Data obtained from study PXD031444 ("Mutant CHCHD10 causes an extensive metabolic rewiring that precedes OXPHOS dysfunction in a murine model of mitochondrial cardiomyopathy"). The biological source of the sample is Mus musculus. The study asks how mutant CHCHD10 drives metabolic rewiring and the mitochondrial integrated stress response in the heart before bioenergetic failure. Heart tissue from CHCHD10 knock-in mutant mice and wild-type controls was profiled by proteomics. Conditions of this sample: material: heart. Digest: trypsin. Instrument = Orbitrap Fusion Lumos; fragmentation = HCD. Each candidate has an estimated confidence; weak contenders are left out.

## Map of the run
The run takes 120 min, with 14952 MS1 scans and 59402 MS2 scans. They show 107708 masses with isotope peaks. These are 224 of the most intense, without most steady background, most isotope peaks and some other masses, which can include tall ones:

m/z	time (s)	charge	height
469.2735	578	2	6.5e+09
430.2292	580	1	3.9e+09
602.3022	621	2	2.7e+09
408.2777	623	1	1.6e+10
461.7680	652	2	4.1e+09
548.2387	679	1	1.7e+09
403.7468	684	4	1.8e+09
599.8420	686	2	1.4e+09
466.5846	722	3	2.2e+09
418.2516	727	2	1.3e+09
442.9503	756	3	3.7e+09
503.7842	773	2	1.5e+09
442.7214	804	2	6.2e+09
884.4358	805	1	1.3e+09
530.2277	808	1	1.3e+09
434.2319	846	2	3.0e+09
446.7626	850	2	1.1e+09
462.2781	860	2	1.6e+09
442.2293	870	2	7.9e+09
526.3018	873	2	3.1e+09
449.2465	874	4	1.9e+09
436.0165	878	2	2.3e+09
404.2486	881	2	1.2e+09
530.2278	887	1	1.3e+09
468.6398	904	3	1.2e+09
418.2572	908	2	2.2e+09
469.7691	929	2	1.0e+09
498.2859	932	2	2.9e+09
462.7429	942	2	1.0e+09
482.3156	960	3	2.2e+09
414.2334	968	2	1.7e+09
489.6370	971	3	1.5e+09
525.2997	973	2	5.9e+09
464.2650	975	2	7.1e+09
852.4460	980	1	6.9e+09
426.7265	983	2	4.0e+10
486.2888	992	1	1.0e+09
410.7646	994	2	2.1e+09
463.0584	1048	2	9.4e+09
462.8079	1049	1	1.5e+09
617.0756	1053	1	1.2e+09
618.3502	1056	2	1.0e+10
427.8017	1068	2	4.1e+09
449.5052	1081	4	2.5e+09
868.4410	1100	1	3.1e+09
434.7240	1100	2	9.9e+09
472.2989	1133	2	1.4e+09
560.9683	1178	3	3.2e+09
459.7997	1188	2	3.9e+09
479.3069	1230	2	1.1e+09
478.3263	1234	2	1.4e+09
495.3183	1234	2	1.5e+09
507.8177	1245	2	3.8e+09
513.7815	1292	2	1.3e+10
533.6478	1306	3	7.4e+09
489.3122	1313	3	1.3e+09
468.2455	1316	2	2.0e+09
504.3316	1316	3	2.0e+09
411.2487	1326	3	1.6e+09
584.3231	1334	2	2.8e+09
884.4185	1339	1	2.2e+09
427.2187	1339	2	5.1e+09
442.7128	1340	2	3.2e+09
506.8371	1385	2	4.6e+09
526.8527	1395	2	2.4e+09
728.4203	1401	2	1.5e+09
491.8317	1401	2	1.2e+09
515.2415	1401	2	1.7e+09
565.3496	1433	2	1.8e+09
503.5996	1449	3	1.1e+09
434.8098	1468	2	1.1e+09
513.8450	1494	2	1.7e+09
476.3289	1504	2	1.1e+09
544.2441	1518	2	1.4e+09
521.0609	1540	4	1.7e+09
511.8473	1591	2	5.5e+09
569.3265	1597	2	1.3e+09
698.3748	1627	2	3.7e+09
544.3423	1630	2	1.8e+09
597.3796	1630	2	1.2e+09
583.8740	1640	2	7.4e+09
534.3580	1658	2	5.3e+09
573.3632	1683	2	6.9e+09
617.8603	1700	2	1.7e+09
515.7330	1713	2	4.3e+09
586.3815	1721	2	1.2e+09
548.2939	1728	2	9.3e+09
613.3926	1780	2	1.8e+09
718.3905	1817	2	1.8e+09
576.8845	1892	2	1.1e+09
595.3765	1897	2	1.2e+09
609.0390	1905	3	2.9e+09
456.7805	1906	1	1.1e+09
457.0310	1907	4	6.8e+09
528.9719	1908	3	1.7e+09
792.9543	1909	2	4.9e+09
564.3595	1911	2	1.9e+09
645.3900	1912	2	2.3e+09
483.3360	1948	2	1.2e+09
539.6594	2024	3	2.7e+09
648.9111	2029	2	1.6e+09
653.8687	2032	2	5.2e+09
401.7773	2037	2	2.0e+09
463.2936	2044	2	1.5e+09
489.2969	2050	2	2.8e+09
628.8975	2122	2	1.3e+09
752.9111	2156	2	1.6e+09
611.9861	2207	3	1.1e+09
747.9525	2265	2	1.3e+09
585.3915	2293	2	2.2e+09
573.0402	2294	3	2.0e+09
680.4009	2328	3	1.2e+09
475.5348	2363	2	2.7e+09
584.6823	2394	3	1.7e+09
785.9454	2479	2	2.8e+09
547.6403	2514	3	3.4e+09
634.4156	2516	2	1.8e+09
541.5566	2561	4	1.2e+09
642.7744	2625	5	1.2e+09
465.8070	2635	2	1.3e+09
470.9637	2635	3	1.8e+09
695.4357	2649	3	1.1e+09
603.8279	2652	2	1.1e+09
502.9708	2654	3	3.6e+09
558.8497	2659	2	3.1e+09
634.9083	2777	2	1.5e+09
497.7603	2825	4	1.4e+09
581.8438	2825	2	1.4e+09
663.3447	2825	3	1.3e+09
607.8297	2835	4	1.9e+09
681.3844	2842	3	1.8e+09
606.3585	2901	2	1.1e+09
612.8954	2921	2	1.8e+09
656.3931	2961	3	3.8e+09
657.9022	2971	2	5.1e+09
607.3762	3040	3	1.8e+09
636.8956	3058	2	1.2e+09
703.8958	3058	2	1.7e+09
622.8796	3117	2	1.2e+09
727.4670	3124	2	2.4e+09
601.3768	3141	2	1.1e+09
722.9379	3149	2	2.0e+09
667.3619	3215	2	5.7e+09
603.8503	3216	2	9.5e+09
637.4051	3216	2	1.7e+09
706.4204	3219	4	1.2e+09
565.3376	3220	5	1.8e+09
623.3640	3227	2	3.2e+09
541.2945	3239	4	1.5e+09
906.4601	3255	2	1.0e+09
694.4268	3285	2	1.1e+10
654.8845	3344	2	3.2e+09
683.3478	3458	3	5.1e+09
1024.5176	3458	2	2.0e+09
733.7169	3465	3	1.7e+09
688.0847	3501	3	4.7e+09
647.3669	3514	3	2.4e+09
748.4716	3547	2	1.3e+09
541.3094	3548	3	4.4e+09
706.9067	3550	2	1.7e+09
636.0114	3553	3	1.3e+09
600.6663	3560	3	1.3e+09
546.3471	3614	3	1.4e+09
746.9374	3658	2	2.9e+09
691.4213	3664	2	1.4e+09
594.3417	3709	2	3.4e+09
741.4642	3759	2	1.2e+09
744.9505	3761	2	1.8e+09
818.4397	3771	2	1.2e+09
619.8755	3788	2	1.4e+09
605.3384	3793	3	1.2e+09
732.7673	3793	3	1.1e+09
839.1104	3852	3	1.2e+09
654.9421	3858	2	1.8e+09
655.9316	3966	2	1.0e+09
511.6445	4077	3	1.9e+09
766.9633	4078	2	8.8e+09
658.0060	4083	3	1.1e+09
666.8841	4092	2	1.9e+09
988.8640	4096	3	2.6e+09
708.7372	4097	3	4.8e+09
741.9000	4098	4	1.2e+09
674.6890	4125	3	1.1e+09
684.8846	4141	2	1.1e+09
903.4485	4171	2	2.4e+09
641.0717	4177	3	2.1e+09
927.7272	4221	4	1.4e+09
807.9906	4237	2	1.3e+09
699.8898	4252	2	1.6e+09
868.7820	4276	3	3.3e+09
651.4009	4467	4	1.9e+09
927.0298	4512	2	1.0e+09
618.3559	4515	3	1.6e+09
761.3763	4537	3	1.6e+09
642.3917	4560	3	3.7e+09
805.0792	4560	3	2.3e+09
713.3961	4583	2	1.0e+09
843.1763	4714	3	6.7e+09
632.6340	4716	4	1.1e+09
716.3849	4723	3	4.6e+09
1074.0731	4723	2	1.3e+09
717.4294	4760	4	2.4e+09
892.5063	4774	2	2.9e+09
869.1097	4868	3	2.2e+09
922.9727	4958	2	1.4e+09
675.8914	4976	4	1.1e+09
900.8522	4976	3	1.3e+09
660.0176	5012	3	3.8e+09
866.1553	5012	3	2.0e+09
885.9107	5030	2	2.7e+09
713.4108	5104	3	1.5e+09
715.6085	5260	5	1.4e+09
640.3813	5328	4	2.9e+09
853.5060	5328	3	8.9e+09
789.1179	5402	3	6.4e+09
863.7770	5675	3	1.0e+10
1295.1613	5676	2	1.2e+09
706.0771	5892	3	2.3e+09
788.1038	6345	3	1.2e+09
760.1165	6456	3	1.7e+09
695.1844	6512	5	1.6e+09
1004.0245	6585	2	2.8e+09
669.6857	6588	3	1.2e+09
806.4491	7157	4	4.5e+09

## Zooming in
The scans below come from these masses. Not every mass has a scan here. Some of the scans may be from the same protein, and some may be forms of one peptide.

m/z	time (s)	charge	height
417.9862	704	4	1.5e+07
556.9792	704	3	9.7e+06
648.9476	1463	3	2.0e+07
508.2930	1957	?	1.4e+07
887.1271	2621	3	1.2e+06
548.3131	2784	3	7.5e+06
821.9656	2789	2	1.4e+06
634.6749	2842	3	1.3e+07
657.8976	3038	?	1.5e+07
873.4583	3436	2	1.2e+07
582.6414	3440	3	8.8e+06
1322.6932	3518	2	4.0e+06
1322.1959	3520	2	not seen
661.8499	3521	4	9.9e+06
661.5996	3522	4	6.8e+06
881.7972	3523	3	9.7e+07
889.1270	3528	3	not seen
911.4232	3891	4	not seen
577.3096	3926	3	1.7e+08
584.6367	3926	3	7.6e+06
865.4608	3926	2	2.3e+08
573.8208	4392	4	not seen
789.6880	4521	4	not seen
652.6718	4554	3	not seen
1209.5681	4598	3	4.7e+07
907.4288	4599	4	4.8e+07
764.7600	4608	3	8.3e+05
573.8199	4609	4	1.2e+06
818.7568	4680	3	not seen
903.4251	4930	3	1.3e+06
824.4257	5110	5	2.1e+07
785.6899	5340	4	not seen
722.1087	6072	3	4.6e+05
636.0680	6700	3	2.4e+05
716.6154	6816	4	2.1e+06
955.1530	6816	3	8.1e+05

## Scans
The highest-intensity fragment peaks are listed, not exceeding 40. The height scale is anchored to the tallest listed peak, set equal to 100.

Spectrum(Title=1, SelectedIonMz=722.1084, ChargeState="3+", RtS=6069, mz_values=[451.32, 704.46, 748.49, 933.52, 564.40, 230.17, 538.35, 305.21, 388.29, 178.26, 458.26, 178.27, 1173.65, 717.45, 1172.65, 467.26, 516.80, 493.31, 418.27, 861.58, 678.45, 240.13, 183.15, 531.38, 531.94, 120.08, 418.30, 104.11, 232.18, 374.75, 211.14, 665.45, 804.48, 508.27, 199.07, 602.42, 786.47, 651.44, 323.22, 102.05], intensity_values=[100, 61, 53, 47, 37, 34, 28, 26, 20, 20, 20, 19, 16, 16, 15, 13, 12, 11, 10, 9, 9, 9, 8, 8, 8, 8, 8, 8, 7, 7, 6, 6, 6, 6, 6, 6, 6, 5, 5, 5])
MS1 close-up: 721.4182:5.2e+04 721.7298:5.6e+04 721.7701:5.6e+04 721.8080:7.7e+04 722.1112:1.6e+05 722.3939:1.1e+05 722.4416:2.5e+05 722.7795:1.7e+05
Proposed sequence: (tmtpro)-LLADSEVASILPISK(tmtpro), 99%
What each peak is: 102.05 immonium E, 183.15 internal LP-CO, 211.14 internal LP, 305.21 tag ion, 374.75 y4++, 418.30 b1, 451.32 y1, 531.38 b2, 538.35 y2, 602.42 b3, 651.44 y3, 717.45 b4, 748.49 y4, 786.47 b5-H2O, 804.48 b5, 861.58 y5, 933.52 b6, 1172.65 b9-H2O, 1173.65 b9-H2O 13C

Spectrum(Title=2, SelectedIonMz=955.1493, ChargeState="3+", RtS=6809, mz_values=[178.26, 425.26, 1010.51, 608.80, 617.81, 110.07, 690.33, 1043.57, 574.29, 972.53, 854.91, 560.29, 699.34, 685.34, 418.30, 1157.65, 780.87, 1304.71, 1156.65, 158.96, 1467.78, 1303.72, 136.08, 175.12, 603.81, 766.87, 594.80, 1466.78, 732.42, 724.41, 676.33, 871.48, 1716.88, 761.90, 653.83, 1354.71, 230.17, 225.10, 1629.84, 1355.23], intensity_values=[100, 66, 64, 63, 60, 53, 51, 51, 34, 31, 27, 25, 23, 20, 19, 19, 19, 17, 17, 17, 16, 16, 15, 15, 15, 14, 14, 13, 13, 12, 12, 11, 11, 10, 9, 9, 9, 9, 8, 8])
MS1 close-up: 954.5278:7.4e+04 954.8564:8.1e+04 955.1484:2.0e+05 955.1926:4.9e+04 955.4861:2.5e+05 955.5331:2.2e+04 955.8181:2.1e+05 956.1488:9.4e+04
Proposed sequence: (tmtpro)-LQEGYDHSYYFIATFIADHIR, 99%
What each peak is: 110.07 immonium H, 136.08 immonium Y, 175.12 y1, 225.10 internal HS, 418.30 b1, 425.26 y3, 574.29 b7++, 608.80 b8-H2O++, 617.81 b8++, 690.33 b9-H2O++, 699.34 b9++, 724.41 y6, 732.42 b4, 780.87 b10++, 871.48 y7, 972.53 y8, 1010.51 b6, 1043.57 y9, 1156.65 y10, 1157.65 y10 13C, 1303.72 y11, 1304.71 y11 13C, 1466.78 y12, 1467.78 y12 13C, 1629.84 y13, 1716.88 y14

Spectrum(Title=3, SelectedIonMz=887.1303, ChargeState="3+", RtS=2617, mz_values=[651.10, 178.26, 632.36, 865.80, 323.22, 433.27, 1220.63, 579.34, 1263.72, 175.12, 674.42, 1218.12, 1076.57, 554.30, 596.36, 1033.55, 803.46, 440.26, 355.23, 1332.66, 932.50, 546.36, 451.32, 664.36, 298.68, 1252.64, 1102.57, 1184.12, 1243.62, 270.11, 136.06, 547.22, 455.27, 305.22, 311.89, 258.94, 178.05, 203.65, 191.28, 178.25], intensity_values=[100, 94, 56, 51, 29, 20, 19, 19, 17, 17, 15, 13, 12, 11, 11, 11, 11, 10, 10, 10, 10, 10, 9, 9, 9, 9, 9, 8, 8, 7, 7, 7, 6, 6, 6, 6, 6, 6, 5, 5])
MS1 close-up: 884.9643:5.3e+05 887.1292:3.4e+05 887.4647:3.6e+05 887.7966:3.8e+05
Proposed sequence: (tmtpro)-QLQEETSPDGIM(ox)TEALPPARR, 99%
What each peak is: 175.12 y1, 270.11 internal PDG, 298.68 y5++, 305.22 tag ion, 355.23 y6++, 433.27 b1, 455.27 y8++, 546.36 b2, 579.34 y5-NH3, 596.36 y5, 632.36 y12-CH4SO++, 664.36 y12++, 674.42 b3, 803.46 b4, 865.80 precursor-CH4SO+++, 932.50 b5, 1033.55 b6, 1102.57 b7-H2O, 1263.72 y12-CH4SO, 1332.66 b9

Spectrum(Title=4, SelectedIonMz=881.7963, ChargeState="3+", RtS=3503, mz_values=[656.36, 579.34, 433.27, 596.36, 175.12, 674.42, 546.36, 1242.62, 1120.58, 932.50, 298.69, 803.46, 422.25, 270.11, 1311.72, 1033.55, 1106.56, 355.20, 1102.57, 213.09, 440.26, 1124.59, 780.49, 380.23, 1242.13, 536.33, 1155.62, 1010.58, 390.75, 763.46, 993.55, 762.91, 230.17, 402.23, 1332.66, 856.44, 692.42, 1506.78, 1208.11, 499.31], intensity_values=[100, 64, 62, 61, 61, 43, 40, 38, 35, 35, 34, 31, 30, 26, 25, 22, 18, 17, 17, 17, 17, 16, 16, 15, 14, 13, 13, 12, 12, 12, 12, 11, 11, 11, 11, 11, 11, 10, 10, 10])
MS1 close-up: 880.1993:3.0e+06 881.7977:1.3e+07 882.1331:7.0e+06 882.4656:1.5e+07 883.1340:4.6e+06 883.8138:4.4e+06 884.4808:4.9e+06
Relative to scan 3, the neutral mass is about 16.00 Da lighter. The peaks in common include scan 3's b3, b4, b5, b6, b9, y1, y5 and y5++. Shifted by that mass, divided by the ion's charge: scan 3's y12++ to 656.36.
Proposed sequence: (tmtpro)-QLQEETSPDGIMTEALPPARR, 99%
What each peak is: 175.12 y1, 213.09 internal PD, 270.11 internal PDG, 298.69 y5++, 390.75 y7++, 422.25 internal PPAR, 433.27 b1, 499.31 y4, 546.36 b2, 579.34 y5-NH3, 596.36 y5, 656.36 y12++, 674.42 b3, 692.42 y6-NH3, 763.46 y7-NH3, 780.49 y7, 803.46 b4, 856.44 y16++, 932.50 b5, 993.55 y9-NH3, 1010.58 y9, 1033.55 b6, 1102.57 b7-H2O, 1120.58 b7, 1124.59 y10-NH3, 1311.72 y12, 1332.66 b9, 1506.78 y14-NH3

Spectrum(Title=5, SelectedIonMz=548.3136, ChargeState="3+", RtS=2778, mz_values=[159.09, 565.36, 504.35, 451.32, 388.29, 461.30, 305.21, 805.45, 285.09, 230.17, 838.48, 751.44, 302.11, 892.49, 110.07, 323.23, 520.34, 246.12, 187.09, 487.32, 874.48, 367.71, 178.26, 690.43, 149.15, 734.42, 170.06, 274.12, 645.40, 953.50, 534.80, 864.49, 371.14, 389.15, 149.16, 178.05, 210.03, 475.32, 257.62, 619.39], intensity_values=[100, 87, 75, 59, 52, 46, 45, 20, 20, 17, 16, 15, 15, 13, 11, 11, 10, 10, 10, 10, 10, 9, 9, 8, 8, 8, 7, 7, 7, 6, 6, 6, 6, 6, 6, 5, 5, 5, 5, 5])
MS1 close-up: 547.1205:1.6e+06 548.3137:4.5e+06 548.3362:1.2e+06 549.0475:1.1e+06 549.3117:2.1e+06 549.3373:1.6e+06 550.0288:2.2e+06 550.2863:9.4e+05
Proposed sequence: AK(tmtpro)WDSWNK(tmtpro), 99%
What each peak is: 159.09 immonium W, 246.12 internal SW-CO, 274.12 internal SW, 302.11 internal WD, 305.21 tag ion, 367.71 y3-NH3++, 371.14 internal WDS-H2O, 389.15 internal WDS, 451.32 y1, 487.32 b2-NH3, 504.35 b2, 565.36 y2, 619.39 internal K(tmtpro)W, 690.43 b3, 734.42 y3-NH3, 751.44 y3, 805.45 b4, 838.48 y4, 864.49 a5, 874.48 b5-H2O, 892.49 b5, 953.50 y5

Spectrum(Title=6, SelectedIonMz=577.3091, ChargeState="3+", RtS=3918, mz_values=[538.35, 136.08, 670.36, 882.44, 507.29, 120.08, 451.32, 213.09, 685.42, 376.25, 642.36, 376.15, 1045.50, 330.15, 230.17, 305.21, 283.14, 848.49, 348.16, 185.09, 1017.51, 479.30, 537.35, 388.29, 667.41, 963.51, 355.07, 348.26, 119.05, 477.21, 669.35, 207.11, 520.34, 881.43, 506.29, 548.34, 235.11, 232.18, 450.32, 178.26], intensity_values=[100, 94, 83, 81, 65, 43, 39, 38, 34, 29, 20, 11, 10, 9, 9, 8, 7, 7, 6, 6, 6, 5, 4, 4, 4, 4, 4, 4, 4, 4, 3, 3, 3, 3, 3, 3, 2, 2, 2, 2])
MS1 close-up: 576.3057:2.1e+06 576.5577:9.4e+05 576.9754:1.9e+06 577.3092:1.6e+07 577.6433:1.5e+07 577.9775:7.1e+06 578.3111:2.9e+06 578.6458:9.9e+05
Proposed sequence: (tmtpro)-AMYPDYFSK(tmtpro), 99%
What each peak is: 120.08 immonium F, 136.08 immonium Y, 185.09 internal PD-CO, 207.11 internal FS-CO, 213.09 internal PD, 235.11 internal FS, 305.21 tag ion, 348.26 a1, 376.15 internal YPD, 376.25 b1, 451.32 y1, 479.30 a2, 507.29 b2, 520.34 y2-H2O, 538.35 y2, 642.36 a3, 667.41 y3-H2O, 670.36 b3, 685.42 y3, 848.49 y4, 882.44 b5, 963.51 y5, 1017.51 a6, 1045.50 b6

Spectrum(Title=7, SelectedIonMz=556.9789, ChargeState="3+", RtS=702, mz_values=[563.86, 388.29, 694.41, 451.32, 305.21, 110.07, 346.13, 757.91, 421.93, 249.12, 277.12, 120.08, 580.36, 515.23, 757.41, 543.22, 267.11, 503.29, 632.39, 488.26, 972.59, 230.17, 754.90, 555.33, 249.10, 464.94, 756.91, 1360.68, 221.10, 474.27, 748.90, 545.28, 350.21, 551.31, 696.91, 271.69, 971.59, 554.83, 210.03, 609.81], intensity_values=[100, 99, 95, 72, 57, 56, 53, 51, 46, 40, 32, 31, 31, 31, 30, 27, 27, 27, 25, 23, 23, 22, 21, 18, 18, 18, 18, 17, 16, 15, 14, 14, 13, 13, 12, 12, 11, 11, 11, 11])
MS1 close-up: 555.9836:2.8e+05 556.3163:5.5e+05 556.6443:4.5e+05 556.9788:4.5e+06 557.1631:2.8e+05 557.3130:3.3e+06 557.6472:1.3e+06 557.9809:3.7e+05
Proposed sequence: FEEHK(tmtpro)NEK(tmtpro), 99%
What each peak is: 110.07 immonium H, 120.08 immonium F, 249.10 internal EH-H2O, 249.12 a2, 267.11 internal EH, 277.12 b2, 305.21 tag ion, 421.93 y5+++, 451.32 y1, 464.94 y6+++, 488.26 b5++, 515.23 a4, 543.22 b4, 545.28 b6++, 551.31 precursor-NH3+++, 563.86 y4++, 580.36 y2, 609.81 b7++, 632.39 y5++, 694.41 y3, 696.91 y6++

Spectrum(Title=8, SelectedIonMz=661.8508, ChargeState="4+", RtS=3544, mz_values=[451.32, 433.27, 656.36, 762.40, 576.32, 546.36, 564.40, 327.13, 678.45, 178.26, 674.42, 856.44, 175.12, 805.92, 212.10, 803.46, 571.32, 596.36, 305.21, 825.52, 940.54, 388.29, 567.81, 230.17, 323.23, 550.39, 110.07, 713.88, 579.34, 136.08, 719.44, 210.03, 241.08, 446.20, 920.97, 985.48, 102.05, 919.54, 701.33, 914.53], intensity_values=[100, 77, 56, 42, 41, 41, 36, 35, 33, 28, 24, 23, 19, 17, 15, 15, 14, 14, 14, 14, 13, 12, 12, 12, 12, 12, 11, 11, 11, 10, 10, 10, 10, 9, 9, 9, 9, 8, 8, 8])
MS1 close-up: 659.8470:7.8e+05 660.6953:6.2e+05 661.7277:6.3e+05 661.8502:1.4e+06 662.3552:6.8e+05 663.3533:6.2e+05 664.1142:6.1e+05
Proposed sequence: (tmtpro)-QLQEETSPDGIMTEALPPARR as its M+1 isotope, 99%
What each peak is: 102.05 immonium E, 175.12 y1, 305.21 tag ion, 433.27 b1, 546.36 b2, 571.32 y10++, 579.34 y5-NH3, 596.36 y5, 656.36 y12++, 674.42 b3, 713.88 y13++, 762.40 y14++, 803.46 b4, 805.92 y15++, 856.44 y16++, 920.97 y17++, 985.48 y18++

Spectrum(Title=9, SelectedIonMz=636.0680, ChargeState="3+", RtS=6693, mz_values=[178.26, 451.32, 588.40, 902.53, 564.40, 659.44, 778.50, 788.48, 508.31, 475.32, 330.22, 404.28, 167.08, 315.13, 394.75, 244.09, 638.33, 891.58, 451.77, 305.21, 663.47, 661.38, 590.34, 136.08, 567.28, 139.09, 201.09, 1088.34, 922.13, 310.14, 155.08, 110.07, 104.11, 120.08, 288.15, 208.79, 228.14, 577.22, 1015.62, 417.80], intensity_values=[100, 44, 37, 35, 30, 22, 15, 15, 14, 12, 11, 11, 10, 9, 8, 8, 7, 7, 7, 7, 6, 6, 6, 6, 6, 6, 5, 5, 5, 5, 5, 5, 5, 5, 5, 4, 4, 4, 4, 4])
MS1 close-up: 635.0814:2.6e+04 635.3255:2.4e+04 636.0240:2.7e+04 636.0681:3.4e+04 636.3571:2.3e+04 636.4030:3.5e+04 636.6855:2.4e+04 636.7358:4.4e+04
Proposed sequence: (tmtpro)-VAIAENLLDVIK(tmtpro), 99%
What each peak is: 201.09 internal AE, 228.14 internal NL, 244.09 internal EN, 305.21 tag ion, 315.13 internal AEN, 404.28 b1, 451.32 y1, 475.32 b2, 564.40 y2, 588.40 b3, 659.44 b4, 663.47 y3, 778.50 y4, 788.48 b5, 891.58 y5, 902.53 b6, 1015.62 b7

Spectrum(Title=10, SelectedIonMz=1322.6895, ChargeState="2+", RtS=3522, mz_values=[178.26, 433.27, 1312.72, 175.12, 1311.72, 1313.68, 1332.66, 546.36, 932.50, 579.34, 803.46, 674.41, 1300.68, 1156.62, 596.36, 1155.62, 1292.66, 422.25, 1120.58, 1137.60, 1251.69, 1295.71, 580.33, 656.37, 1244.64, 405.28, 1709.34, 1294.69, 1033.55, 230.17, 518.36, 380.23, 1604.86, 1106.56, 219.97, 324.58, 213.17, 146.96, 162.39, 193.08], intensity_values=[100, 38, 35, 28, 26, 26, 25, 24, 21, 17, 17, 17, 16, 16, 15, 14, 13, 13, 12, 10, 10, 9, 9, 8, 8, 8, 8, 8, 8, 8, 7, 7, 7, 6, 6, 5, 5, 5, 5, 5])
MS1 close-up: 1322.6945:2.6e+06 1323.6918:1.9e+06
Proposed sequence: (tmtpro)-QLQEETSPDGIMTEALPPARR as its M+1 isotope, 99%
What each peak is: 175.12 y1, 405.28 a1, 422.25 internal PPAR, 433.27 b1, 518.36 a2, 546.36 b2, 579.34 y5-NH3, 596.36 y5, 656.37 y12++, 674.41 b3, 803.46 b4, 932.50 b5, 1033.55 b6, 1120.58 b7, 1294.69 y12-NH3, 1311.72 y12, 1312.72 y12 13C, 1313.68 precursor-NH3++, 1332.66 b9

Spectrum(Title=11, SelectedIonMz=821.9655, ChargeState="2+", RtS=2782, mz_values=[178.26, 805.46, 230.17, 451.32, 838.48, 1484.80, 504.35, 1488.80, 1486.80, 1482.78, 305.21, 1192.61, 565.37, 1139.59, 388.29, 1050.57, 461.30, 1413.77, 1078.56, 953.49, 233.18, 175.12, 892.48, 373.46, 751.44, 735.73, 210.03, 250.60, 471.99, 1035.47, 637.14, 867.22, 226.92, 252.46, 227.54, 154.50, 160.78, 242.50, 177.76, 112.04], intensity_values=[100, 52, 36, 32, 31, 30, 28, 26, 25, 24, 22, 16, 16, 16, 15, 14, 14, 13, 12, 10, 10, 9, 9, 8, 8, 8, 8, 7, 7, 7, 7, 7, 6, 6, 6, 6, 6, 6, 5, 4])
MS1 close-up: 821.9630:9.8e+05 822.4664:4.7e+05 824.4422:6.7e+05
The same neutral mass as scan 5, at another charge and at about the same time. The peaks in common include that scan's b2, b4, b5, y1, y2, y3, y4 and y5.
Proposed sequence: AK(tmtpro)WDSWNK(tmtpro), 99%
What each peak is: 305.21 tag ion, 451.32 y1, 504.35 b2, 565.37 y2, 751.44 y3, 805.46 b4, 838.48 y4, 892.48 b5, 953.49 y5, 1050.57 a6, 1078.56 b6, 1139.59 y6, 1192.61 b7

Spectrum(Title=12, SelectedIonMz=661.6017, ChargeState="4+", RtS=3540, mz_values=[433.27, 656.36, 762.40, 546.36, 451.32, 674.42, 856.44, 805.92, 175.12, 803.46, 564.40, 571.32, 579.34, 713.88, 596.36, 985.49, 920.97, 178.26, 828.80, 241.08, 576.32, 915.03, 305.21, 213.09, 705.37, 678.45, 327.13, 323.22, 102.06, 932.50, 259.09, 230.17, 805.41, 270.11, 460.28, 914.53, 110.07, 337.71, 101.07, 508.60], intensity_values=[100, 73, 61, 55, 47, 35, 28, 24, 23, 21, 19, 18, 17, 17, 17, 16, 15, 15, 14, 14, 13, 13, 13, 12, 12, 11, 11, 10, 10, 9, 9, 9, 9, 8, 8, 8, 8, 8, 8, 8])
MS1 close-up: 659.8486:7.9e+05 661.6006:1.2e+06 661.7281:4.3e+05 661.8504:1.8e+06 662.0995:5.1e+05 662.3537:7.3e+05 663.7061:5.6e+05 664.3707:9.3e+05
The same neutral mass as scan 4, at another charge. Recurring here: that scan's b2, b3, b4, b5, y1, y5, y12++ and y16++.
Proposed sequence: (tmtpro)-QLQEETSPDGIMTEALPPARR, 99%
What each peak is: 101.07 immonium Q, 102.06 immonium E, 175.12 y1, 213.09 internal PD, 241.08 internal EE-H2O, 259.09 internal EE, 270.11 internal PDG, 305.21 tag ion, 433.27 b1, 508.60 y14+++, 546.36 b2, 571.32 y10++, 579.34 y5-NH3, 596.36 y5, 656.36 y12++, 674.42 b3, 705.37 y13-NH3++, 713.88 y13++, 762.40 y14++, 803.46 b4, 805.92 y15++, 856.44 y16++, 920.97 y17++, 932.50 b5, 985.49 y18++

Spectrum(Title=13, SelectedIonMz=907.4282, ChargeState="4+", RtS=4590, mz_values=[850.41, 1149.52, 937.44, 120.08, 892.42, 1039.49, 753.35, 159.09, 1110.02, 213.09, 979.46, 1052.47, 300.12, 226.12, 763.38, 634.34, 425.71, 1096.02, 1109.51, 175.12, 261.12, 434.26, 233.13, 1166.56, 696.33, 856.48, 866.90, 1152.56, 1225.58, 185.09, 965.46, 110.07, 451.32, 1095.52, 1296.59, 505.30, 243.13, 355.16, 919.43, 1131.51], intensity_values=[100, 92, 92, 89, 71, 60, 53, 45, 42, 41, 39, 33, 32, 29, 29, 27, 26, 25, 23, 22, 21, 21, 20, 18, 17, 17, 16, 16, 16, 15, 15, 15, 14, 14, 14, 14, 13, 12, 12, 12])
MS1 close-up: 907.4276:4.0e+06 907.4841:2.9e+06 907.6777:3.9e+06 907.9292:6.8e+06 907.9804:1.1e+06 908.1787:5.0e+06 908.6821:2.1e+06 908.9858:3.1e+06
Proposed sequence: (tmtpro)-EAEEEFWQNQHPQPYIFPDSPGGTSFER, 99%
What each peak is: 110.07 immonium H, 120.08 immonium F, 159.09 immonium W, 175.12 y1, 185.09 internal SP, 213.09 internal PD, 226.12 y3++, 261.12 y4-NH3++, 300.12 internal PDS, 425.71 y8++, 434.26 b1, 505.30 b2, 634.34 b3, 696.33 y6, 753.35 y7, 763.38 b4, 850.41 y8, 866.90 b11++, 892.42 b5, 919.43 y9-H2O, 937.44 y9, 979.46 b13++, 1039.49 b6, 1052.47 y10, 1109.51 b15++, 1110.02 b15++ 13C, 1131.51 y11-H2O, 1149.52 y11, 1225.58 b7, 1296.59 y12

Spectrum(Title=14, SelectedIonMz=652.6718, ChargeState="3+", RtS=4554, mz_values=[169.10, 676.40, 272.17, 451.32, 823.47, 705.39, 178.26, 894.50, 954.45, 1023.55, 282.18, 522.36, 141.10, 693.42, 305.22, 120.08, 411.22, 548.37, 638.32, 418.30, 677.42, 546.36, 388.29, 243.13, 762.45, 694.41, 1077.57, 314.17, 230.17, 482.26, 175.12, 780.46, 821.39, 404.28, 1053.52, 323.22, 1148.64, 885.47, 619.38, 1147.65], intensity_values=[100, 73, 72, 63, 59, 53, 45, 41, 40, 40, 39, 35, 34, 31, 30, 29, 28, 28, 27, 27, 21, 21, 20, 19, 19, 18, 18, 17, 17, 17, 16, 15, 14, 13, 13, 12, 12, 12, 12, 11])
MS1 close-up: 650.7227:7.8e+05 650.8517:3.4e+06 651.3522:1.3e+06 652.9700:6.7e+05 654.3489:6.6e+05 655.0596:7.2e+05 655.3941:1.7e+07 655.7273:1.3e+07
Proposed sequence: (tmtpro)-VWDPTVGNSLC(cam)TFR, 90%
What each peak is: 120.08 immonium F, 175.12 y1, 305.22 tag ion, 404.28 b1, 705.39 b3, 885.47 b5-H2O, 954.45 y8, 1053.52 y9

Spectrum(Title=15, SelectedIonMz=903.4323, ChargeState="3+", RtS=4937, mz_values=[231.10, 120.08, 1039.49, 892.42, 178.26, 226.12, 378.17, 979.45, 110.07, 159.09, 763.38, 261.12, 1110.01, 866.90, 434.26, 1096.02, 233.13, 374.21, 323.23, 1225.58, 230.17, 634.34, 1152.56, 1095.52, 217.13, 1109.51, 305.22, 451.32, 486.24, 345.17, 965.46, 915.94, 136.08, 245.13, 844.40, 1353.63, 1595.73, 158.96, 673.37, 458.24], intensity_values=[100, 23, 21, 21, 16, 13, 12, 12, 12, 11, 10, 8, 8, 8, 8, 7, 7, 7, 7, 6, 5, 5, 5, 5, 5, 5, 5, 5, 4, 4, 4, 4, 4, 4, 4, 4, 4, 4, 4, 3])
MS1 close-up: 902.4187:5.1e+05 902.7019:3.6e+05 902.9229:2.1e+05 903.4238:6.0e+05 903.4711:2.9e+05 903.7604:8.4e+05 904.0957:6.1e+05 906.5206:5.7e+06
Against scan 13, the neutral mass is about 918.41 Da lighter. The peaks in common include scan 13's b3, b4, b5, b6, b7, b11++, b13++ and b15++.
Proposed sequence: (tmtpro)-EAEEEFWQNQHPQPYIFPD, 90%
What each peak is: 110.07 immonium H, 120.08 immonium F, 136.08 immonium Y, 159.09 immonium W, 217.13 internal FP-CO, 226.12 internal PQ, 231.10 y2, 233.13 internal PY-CO, 245.13 internal FP, 261.12 internal PY, 305.22 tag ion, 374.21 internal PYI, 378.17 y3, 434.26 b1, 486.24 internal PQPY, 634.34 b3, 763.38 b4, 866.90 b11++, 892.42 b5, 979.45 b13++, 1039.49 b6, 1095.52 y9-H2O, 1109.51 b15++, 1110.01 b15++ 13C, 1225.58 b7, 1353.63 b8, 1595.73 b10

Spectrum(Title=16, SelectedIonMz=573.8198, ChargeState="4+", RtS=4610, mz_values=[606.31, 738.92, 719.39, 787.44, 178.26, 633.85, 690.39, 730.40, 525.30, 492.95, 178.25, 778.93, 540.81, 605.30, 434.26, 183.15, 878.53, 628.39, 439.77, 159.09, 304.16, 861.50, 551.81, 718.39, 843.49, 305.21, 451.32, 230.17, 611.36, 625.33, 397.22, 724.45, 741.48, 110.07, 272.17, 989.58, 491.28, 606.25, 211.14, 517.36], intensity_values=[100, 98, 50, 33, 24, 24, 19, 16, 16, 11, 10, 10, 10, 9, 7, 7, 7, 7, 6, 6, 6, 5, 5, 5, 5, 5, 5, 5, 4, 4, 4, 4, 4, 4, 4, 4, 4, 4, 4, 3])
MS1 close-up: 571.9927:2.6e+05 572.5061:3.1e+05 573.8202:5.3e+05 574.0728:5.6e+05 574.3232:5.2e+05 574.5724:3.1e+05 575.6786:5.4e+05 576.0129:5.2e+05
Proposed sequence: (tmtpro)-EGDLPPLWW(ox)HIVTRPR, 85%; or (tmtpro)-EGDLPPLW(ox)WHIVTRPR, 5%
What each peak is for the first candidate: 110.07 immonium H, 159.09 immonium W, 183.15 internal LP-CO, 211.14 internal LP, 272.17 y2, 305.21 tag ion, 397.22 internal PLW, 434.26 b1, 439.77 y7++, 491.28 b2, 492.95 y11+++, 525.30 y12+++, 540.81 y8++, 606.31 b3, 611.36 y5-NH3, 625.33 y9-NH3++, 628.39 y5, 633.85 y9++, 690.39 y10++, 719.39 b4, 724.45 y6-NH3, 730.40 y11-NH3++, 738.92 y11++, 741.48 y6, 778.93 y12-NH3++, 787.44 y12++, 861.50 y7-NH3, 878.53 y7

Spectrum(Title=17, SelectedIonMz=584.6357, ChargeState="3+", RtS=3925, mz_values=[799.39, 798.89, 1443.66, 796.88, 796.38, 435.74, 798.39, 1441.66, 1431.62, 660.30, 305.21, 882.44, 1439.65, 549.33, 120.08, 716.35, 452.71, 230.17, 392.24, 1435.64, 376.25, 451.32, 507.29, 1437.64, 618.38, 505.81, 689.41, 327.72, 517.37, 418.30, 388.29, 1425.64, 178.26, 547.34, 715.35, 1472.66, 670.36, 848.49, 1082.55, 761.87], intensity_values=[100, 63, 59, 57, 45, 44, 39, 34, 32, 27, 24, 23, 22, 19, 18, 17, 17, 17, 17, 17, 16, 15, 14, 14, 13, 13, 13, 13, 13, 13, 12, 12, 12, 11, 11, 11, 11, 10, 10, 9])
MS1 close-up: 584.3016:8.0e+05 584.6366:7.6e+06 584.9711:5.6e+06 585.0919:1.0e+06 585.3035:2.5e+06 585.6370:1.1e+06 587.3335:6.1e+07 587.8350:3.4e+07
Proposed sequence: (tmtpro)-AMYPDYFSK(tmtpro) and a sodium ion in place of a proton (+21.982 Da), position not fixed by the fragments, 40%; or none of these, 60%
What each peak is: 120.08 immonium F, 305.21 tag ion, 376.25 b1, 451.32 y1, 507.29 b2, 670.36 b3, 848.49 y4, 1082.55 y6

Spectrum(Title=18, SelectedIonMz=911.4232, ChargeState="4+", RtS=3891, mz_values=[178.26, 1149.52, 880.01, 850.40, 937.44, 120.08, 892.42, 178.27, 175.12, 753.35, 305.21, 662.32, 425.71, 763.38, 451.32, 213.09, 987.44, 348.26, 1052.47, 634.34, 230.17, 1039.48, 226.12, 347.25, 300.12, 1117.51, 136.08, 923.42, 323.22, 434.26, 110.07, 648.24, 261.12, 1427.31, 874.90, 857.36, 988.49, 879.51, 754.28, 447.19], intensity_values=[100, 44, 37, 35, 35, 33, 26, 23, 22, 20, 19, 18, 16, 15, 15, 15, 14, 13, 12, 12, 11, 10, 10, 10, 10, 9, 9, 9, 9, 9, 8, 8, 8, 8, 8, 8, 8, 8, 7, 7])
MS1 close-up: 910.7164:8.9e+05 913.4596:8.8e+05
Proposed sequence: (tmtpro)-EAEEEFW(ox)QNQHPQPYIFPDSPGGTSFER, 45%; or (tmtpro)-EAEEEFWQNQH(ox)PQPYIFPDSPGGTSFER, 25%; or none of these, 30%
What each peak is for the first candidate: 110.07 immonium H, 120.08 immonium F, 136.08 immonium Y, 175.12 y1, 213.09 internal PD, 226.12 y3++, 261.12 y4-NH3++, 300.12 internal PDS, 305.21 tag ion, 425.71 y8++, 434.26 b1, 634.34 b3, 753.35 y7, 763.38 b4, 850.40 y8, 874.90 b11++, 892.42 b5, 923.42 b12++, 937.44 y9, 987.44 b13++, 1039.48 b6, 1052.47 y10, 1117.51 b15++, 1149.52 y11

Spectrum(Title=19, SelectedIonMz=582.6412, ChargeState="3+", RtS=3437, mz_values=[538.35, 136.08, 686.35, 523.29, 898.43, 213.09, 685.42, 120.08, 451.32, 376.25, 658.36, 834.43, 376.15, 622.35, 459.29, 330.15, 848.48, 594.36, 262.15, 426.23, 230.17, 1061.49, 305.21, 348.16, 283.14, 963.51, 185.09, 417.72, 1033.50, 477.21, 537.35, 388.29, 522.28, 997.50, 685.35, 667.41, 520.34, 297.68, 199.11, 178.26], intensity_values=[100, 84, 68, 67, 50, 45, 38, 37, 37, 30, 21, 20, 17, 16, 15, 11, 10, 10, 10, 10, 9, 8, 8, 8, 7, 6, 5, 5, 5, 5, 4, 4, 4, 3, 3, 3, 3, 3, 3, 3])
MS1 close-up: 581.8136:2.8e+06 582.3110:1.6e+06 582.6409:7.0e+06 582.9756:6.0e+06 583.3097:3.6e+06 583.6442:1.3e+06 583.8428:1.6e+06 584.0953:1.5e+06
Relative to scan 6, this peptide measures about 16.00 Da heavier. Recurring here: that scan's b1, y1, y2, y3, y4 and y5. Moved by the same mass: scan 6's b2 to 523.29, b3 to 686.35, b5 to 898.43, b6 to 1061.49.
Proposed sequence: (tmtpro)-AM(ox)YPDYFSK(tmtpro), 99%
What each peak is: 120.08 immonium F, 136.08 immonium Y, 185.09 internal PD-CO, 213.09 internal PD, 305.21 tag ion, 376.15 internal YPD, 376.25 b1, 451.32 y1, 459.29 b2-CH4SO, 520.34 y2-H2O, 523.29 b2, 538.35 y2, 622.35 b3-CH4SO, 658.36 a3, 667.41 y3-H2O, 685.42 y3, 686.35 b3, 834.43 b5-CH4SO, 848.48 y4, 898.43 b5, 963.51 y5, 997.50 b6-CH4SO, 1033.50 a6, 1061.49 b6

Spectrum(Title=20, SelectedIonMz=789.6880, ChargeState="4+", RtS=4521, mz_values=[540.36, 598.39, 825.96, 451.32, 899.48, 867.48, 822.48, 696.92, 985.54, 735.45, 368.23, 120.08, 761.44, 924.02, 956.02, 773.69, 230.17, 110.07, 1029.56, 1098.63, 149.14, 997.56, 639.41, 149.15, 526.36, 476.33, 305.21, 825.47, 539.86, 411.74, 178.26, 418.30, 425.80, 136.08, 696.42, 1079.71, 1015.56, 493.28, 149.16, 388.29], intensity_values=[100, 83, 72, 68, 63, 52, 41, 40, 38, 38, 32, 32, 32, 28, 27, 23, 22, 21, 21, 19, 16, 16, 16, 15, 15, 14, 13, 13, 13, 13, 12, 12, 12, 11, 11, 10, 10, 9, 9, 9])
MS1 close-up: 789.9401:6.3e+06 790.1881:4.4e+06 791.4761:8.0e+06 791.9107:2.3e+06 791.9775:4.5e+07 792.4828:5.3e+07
Proposed sequence: (tmtpro)-LK(tmtpro)TQPTDEEM(ox)LFIYSHFK(tmtpro), 99%
What each peak is: 110.07 immonium H, 120.08 immonium F, 136.08 immonium Y, 305.21 tag ion, 368.23 y3++, 411.74 y4++, 418.30 b1, 425.80 b2++, 451.32 y1, 476.33 b3++, 493.28 y5++, 540.36 b4++, 598.39 y2, 639.41 b6++, 696.92 b7++, 735.45 y3, 761.44 b8++, 773.69 precursor-CH4SO++++, 822.48 y4, 825.96 b9++, 899.48 b10++, 956.02 b11++, 985.54 y5, 1029.56 b12++, 1079.71 b4, 1098.63 y6

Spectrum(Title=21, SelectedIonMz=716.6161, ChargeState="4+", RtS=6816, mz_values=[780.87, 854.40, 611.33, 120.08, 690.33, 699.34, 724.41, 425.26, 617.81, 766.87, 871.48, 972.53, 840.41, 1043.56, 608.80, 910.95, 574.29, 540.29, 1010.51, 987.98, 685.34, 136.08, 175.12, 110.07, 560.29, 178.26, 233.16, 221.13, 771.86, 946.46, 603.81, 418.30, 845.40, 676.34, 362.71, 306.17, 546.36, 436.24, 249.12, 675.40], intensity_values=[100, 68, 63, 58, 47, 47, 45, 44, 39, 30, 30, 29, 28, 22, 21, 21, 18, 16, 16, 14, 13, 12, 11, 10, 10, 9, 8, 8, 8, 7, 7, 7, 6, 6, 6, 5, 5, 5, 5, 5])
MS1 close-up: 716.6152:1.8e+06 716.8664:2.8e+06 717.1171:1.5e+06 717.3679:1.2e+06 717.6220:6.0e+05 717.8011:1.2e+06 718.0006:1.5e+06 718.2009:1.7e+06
The same neutral mass as scan 2, in a different charge state and at about the same time. Recurring here: that scan's b9++, b10++, y1, y3, y6, y7, y8 and y9.
Proposed sequence: (tmtpro)-LQEGYDHSYYFIATFIADHIR, 99%
What each peak is: 110.07 immonium H, 120.08 immonium F, 136.08 immonium Y, 175.12 y1, 221.13 internal TF-CO, 249.12 internal TF, 306.17 y5++, 362.71 y6++, 418.30 b1, 425.26 y3, 436.24 y7++, 540.29 y4, 546.36 b2, 574.29 b7++, 608.80 b8-H2O++, 611.33 y5, 617.81 b8++, 675.40 b3, 690.33 b9-H2O++, 699.34 b9++, 724.41 y6, 771.86 b10-H2O++, 780.87 b10++, 845.40 b11-H2O++, 854.40 b11++, 871.48 y7, 910.95 b12++, 946.46 b13++, 972.53 y8, 987.98 b14-H2O++, 1010.51 b6, 1043.56 y9

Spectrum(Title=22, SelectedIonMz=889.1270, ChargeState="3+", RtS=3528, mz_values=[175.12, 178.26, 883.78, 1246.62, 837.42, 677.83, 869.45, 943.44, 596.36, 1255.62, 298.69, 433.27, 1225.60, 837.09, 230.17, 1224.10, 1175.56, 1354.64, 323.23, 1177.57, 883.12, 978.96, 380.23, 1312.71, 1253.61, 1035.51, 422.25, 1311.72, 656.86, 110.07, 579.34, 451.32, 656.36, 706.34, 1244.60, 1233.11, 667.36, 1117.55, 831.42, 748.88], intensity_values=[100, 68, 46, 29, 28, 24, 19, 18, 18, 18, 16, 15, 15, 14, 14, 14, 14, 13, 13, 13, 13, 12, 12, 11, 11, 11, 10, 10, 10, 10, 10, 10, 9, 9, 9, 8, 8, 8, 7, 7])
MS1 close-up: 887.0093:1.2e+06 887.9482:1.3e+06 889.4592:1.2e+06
Proposed sequence: (tmtpro)-QLQEETSPDGIMTEALPPARR with a sodium ion in place of a proton (+21.982 Da); the site is not settled, 40%; or none of these, 60%
What each peak is: 175.12 y1, 298.69 y5++, 422.25 internal PPAR, 433.27 b1, 579.34 y5-NH3, 596.36 y5, 656.36 y12++, 656.86 y12++ 13C, 883.12 precursor-H2O+++, 1311.72 y12, 1312.71 y12 13C, 1354.64 b9

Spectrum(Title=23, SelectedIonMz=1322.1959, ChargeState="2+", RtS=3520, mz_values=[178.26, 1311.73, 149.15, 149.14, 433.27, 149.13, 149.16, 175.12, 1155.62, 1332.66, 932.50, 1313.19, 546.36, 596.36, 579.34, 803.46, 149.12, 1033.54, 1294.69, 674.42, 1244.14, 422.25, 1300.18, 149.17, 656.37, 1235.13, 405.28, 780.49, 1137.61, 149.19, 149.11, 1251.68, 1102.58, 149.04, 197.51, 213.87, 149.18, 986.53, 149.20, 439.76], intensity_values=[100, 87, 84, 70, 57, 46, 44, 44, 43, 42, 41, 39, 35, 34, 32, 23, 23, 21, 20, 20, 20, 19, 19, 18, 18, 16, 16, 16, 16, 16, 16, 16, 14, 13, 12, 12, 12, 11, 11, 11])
Same neutral mass as scan 12, in a different charge state and at about the same time. The peaks in common include that scan's b1, b2, b3, b4, b5, y1, y5 and y12++.
Proposed sequence: (tmtpro)-QLQEETSPDGIMTEALPPARR, 99%
What each peak is: 175.12 y1, 405.28 a1, 422.25 internal PPAR, 433.27 b1, 546.36 b2, 579.34 y5-NH3, 596.36 y5, 656.37 y12++, 674.42 b3, 780.49 y7, 803.46 b4, 932.50 b5, 1033.54 b6, 1102.58 b7-H2O, 1235.13 b20++, 1294.69 y12-NH3, 1311.73 y12, 1313.19 precursor-H2O++, 1332.66 b9

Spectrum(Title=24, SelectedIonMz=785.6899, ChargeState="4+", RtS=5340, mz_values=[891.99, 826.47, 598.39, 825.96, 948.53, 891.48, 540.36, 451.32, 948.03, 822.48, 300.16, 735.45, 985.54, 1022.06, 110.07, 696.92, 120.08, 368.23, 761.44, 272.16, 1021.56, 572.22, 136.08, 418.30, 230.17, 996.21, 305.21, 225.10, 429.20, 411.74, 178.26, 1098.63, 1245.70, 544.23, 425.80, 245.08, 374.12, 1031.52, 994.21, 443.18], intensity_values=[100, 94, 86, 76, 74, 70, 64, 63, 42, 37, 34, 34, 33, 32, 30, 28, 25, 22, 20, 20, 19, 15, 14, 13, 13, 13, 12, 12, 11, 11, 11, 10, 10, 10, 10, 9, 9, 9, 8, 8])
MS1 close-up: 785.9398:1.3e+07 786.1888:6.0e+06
Against scan 20, the neutral mass is about 15.99 Da lighter. The peaks in common include scan 20's y1, y2, y3, y3++, y4, y4++, y5 and y6. Moved by the same mass, divided by the ion's charge: that scan's b10++ to 891.48, b11++ to 948.03, b12++ to 1021.56.
Proposed sequence: (tmtpro)-LK(tmtpro)TQPTDEEMLFIYSHFK(tmtpro), 99%
What each peak is: 110.07 immonium H, 120.08 immonium F, 136.08 immonium Y, 225.10 internal SH, 245.08 internal DE, 305.21 tag ion, 368.23 y3++, 374.12 internal DEE, 411.74 y4++, 418.30 b1, 425.80 b2++, 443.18 internal PTDE, 451.32 y1, 540.36 b4++, 572.22 internal PTDEE, 598.39 y2, 696.92 b7++, 735.45 y3, 761.44 b8++, 822.48 y4, 825.96 b9++, 826.47 b9++ 13C, 891.48 b10++, 891.99 b10++ 13C, 948.03 b11++, 948.53 b11++ 13C, 985.54 y5, 1021.56 b12++, 1022.06 b12++ 13C, 1098.63 y6, 1245.70 y7

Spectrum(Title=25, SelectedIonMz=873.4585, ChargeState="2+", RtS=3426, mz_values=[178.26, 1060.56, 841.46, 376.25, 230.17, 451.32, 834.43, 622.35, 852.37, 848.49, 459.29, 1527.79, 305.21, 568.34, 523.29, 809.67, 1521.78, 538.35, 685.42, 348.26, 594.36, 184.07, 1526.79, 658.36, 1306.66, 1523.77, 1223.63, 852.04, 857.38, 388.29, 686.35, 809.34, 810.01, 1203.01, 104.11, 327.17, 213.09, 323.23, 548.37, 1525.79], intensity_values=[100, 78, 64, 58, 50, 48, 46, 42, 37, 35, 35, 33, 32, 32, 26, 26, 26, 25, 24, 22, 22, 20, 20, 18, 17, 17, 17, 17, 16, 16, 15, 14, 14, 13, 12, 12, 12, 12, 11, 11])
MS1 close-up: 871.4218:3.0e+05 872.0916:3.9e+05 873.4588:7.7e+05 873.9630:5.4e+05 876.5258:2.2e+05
The same neutral mass as scan 19, in a different charge state and at about the same time. Shared peaks include that scan's b1, b2, b3, y1, y2, y3 and y4.
Proposed sequence: (tmtpro)-AM(ox)YPDYFSK(tmtpro), 99%
What each peak is: 305.21 tag ion, 348.26 a1, 376.25 b1, 451.32 y1, 459.29 b2-CH4SO, 523.29 b2, 538.35 y2, 622.35 b3-CH4SO, 658.36 a3, 685.42 y3, 686.35 b3, 834.43 b5-CH4SO, 841.46 precursor-CH4SO++, 848.49 y4, 1060.56 y6, 1223.63 y7, 1306.66 y8-CH4SO

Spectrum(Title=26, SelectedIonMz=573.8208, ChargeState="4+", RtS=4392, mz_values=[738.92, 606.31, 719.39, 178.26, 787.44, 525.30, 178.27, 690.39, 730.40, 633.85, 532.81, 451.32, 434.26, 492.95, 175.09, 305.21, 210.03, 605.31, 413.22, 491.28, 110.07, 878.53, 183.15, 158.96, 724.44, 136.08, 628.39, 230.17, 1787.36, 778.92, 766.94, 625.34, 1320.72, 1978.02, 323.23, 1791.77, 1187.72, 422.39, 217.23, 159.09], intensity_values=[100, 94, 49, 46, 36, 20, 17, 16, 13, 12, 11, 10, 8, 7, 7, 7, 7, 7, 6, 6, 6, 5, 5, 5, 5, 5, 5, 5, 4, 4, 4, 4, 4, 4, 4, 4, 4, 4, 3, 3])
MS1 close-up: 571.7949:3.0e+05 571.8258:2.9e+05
Same precursor as scan 16, but 4 min earlier. A modification may sit on another residue here, which would move the fragments between the two sites. Shared peaks include that scan's y5, y7, y9++, y10++, y11++, y11+++, y12++ and y12+++.
Proposed sequence: (tmtpro)-EGDLPPLW(ox)WHIVTRPR, 70%; or none of these, 30%
What each peak is: 110.07 immonium H, 159.09 immonium W, 305.21 tag ion, 413.22 internal PLW(ox), 434.26 b1, 491.28 b2, 492.95 y11+++, 525.30 y12+++, 532.81 y8++, 606.31 b3, 625.34 y9-NH3++, 628.39 y5, 633.85 y9++, 690.39 y10++, 719.39 b4, 724.44 y6-NH3, 730.40 y11-NH3++, 738.92 y11++, 778.92 y12-NH3++, 787.44 y12++, 878.53 y7

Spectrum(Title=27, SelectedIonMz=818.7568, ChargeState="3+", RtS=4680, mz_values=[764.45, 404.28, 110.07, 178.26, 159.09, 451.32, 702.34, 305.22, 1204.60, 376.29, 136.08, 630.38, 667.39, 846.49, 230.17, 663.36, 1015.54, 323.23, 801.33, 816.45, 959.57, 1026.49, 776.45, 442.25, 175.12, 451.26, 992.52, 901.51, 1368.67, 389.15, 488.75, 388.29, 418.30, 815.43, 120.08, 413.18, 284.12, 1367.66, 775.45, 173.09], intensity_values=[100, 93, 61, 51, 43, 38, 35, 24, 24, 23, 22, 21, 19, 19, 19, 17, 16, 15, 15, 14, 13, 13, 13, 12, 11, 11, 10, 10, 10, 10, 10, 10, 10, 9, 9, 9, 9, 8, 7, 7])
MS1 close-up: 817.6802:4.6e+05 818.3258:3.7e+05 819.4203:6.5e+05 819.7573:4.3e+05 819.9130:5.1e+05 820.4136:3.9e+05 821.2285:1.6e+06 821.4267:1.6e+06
Proposed sequence: (tmtpro)-VPEWC(cam)LDYWHPSEK(tmtpro), 99%
What each peak is: 110.07 immonium H, 136.08 immonium Y, 159.09 immonium W, 305.22 tag ion, 376.29 a1, 389.15 internal C(cam)LD, 404.28 b1, 413.18 internal PEW, 442.25 y5-H2O++, 451.26 y5++, 451.32 y1, 630.38 b3, 667.39 y3, 764.45 y4, 801.33 internal PEWC(cam)LD, 816.45 b4, 901.51 y5, 1204.60 b7, 1367.66 b8, 1368.67 b8 13C

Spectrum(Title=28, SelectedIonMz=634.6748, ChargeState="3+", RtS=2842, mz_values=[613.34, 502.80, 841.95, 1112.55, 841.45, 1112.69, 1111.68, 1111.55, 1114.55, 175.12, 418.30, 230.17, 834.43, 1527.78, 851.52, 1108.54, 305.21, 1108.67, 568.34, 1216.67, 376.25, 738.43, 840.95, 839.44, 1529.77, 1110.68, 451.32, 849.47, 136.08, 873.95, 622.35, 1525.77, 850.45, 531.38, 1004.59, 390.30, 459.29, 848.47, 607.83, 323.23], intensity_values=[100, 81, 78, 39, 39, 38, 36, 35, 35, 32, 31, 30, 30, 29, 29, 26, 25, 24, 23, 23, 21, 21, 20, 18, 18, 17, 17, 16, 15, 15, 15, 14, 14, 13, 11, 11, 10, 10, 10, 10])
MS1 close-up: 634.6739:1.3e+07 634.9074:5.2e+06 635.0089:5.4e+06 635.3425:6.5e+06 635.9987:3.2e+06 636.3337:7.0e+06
Compared with scan 25, the neutral mass is about 156.10 Da heavier. Recurring here: scan 25's b1. Shifted by that mass: that scan's y4 to 1004.59 (y5 here), y6 to 1216.67 (y7 here).
Proposed sequence: (tmtpro)-AM(ox)YPDYFSK(tmtpro)R, 90%
What each peak is: 136.08 immonium Y, 175.12 y1, 305.21 tag ion, 376.25 b1, 459.29 b2-CH4SO, 502.80 y5++, 613.34 precursor-CH4SO+++, 622.35 b3-CH4SO, 834.43 b5-CH4SO, 1004.59 y5, 1216.67 y7

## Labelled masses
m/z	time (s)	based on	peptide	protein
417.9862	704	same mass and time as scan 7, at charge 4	FEEHK(tmtpro)NEK(tmtpro)	Ndufb9
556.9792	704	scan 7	FEEHK(tmtpro)NEK(tmtpro)	Ndufb9
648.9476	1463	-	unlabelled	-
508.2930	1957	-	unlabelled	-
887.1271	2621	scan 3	(tmtpro)-QLQEETSPDGIM(ox)TEALPPARR	Ndufb9
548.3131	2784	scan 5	AK(tmtpro)WDSWNK(tmtpro)	Dbi
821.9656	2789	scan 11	AK(tmtpro)WDSWNK(tmtpro)	Dbi
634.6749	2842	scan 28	(tmtpro)-AM(ox)YPDYFSK(tmtpro)R	Ndufb9
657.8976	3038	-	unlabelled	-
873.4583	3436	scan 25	(tmtpro)-AM(ox)YPDYFSK(tmtpro)	Ndufb9
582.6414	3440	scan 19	(tmtpro)-AM(ox)YPDYFSK(tmtpro)	Ndufb9
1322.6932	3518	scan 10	(tmtpro)-QLQEETSPDGIMTEALPPARR as its M+1 isotope	Ndufb9
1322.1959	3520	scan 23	(tmtpro)-QLQEETSPDGIMTEALPPARR	Ndufb9
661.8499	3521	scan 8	(tmtpro)-QLQEETSPDGIMTEALPPARR as its M+1 isotope	Ndufb9
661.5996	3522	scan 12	(tmtpro)-QLQEETSPDGIMTEALPPARR	Ndufb9
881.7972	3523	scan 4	(tmtpro)-QLQEETSPDGIMTEALPPARR	Ndufb9
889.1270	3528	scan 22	(tmtpro)-QLQEETSPDGIMTEALPPARR + a sodium ion in place of a proton (+21.982 Da) (site open) (only a guess)	Ndufb9, if the peptide is right
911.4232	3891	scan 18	(tmtpro)-EAEEEFW(ox)QNQHPQPYIFPDSPGGTSFER (only a guess)	Ndufb9, if the peptide is right
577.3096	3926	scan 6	(tmtpro)-AMYPDYFSK(tmtpro)	Ndufb9
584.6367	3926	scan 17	(tmtpro)-AMYPDYFSK(tmtpro) + a sodium ion in place of a proton (+21.982 Da) (site open) (only a guess)	Ndufb9, if the peptide is right
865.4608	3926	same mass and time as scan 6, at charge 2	(tmtpro)-AMYPDYFSK(tmtpro)	Ndufb9
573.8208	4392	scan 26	(tmtpro)-EGDLPPLW(ox)WHIVTRPR (uncertain)	Ndufb9, if the peptide is right
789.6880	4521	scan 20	(tmtpro)-LK(tmtpro)TQPTDEEM(ox)LFIYSHFK(tmtpro)	Dbi
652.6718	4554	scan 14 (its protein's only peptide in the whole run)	(tmtpro)-VWDPTVGNSLC(cam)TFR	Pex7 (rests on one peptide)
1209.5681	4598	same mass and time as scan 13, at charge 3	(tmtpro)-EAEEEFWQNQHPQPYIFPDSPGGTSFER	Ndufb9
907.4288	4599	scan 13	(tmtpro)-EAEEEFWQNQHPQPYIFPDSPGGTSFER	Ndufb9
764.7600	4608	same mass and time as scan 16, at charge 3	(tmtpro)-EGDLPPLWW(ox)HIVTRPR (site uncertain)	Ndufb9
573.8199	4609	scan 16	(tmtpro)-EGDLPPLWW(ox)HIVTRPR (site uncertain)	Ndufb9
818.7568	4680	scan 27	(tmtpro)-VPEWC(cam)LDYWHPSEK(tmtpro)	Ndufb9
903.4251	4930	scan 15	(tmtpro)-EAEEEFWQNQHPQPYIFPD	Ndufb9
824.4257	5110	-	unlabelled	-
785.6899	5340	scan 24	(tmtpro)-LK(tmtpro)TQPTDEEMLFIYSHFK(tmtpro)	Dbi
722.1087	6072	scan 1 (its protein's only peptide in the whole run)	(tmtpro)-LLADSEVASILPISK(tmtpro)	Gask1b (rests on one peptide)
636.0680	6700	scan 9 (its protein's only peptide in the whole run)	(tmtpro)-VAIAENLLDVIK(tmtpro)	Ahctf1 (rests on one peptide)
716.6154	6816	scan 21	(tmtpro)-LQEGYDHSYYFIATFIADHIR	Esd
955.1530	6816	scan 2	(tmtpro)-LQEGYDHSYYFIATFIADHIR	Esd

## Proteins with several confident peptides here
- Scans 3, 4, 6, 7, 8, 10, 12, 13, 15, 16, 19, 23, 25, 27 and 28: 8 peptides of NADH dehydrogenase [ubiquinone] 1 beta subcomplex subunit 9 (Ndufb9, Q9CQJ8). These scans cover residues 48-55, 66-93, 99-122 and 139-175 of its 179 residues. Scans 17, 18, 22 and 26 may belong here too.
- Scans 5, 11, 20 and 24: 2 peptides of Acyl-CoA-binding protein (Dbi, P31786). These scans cover residues 16-33 and 54-61 of its 87 residues.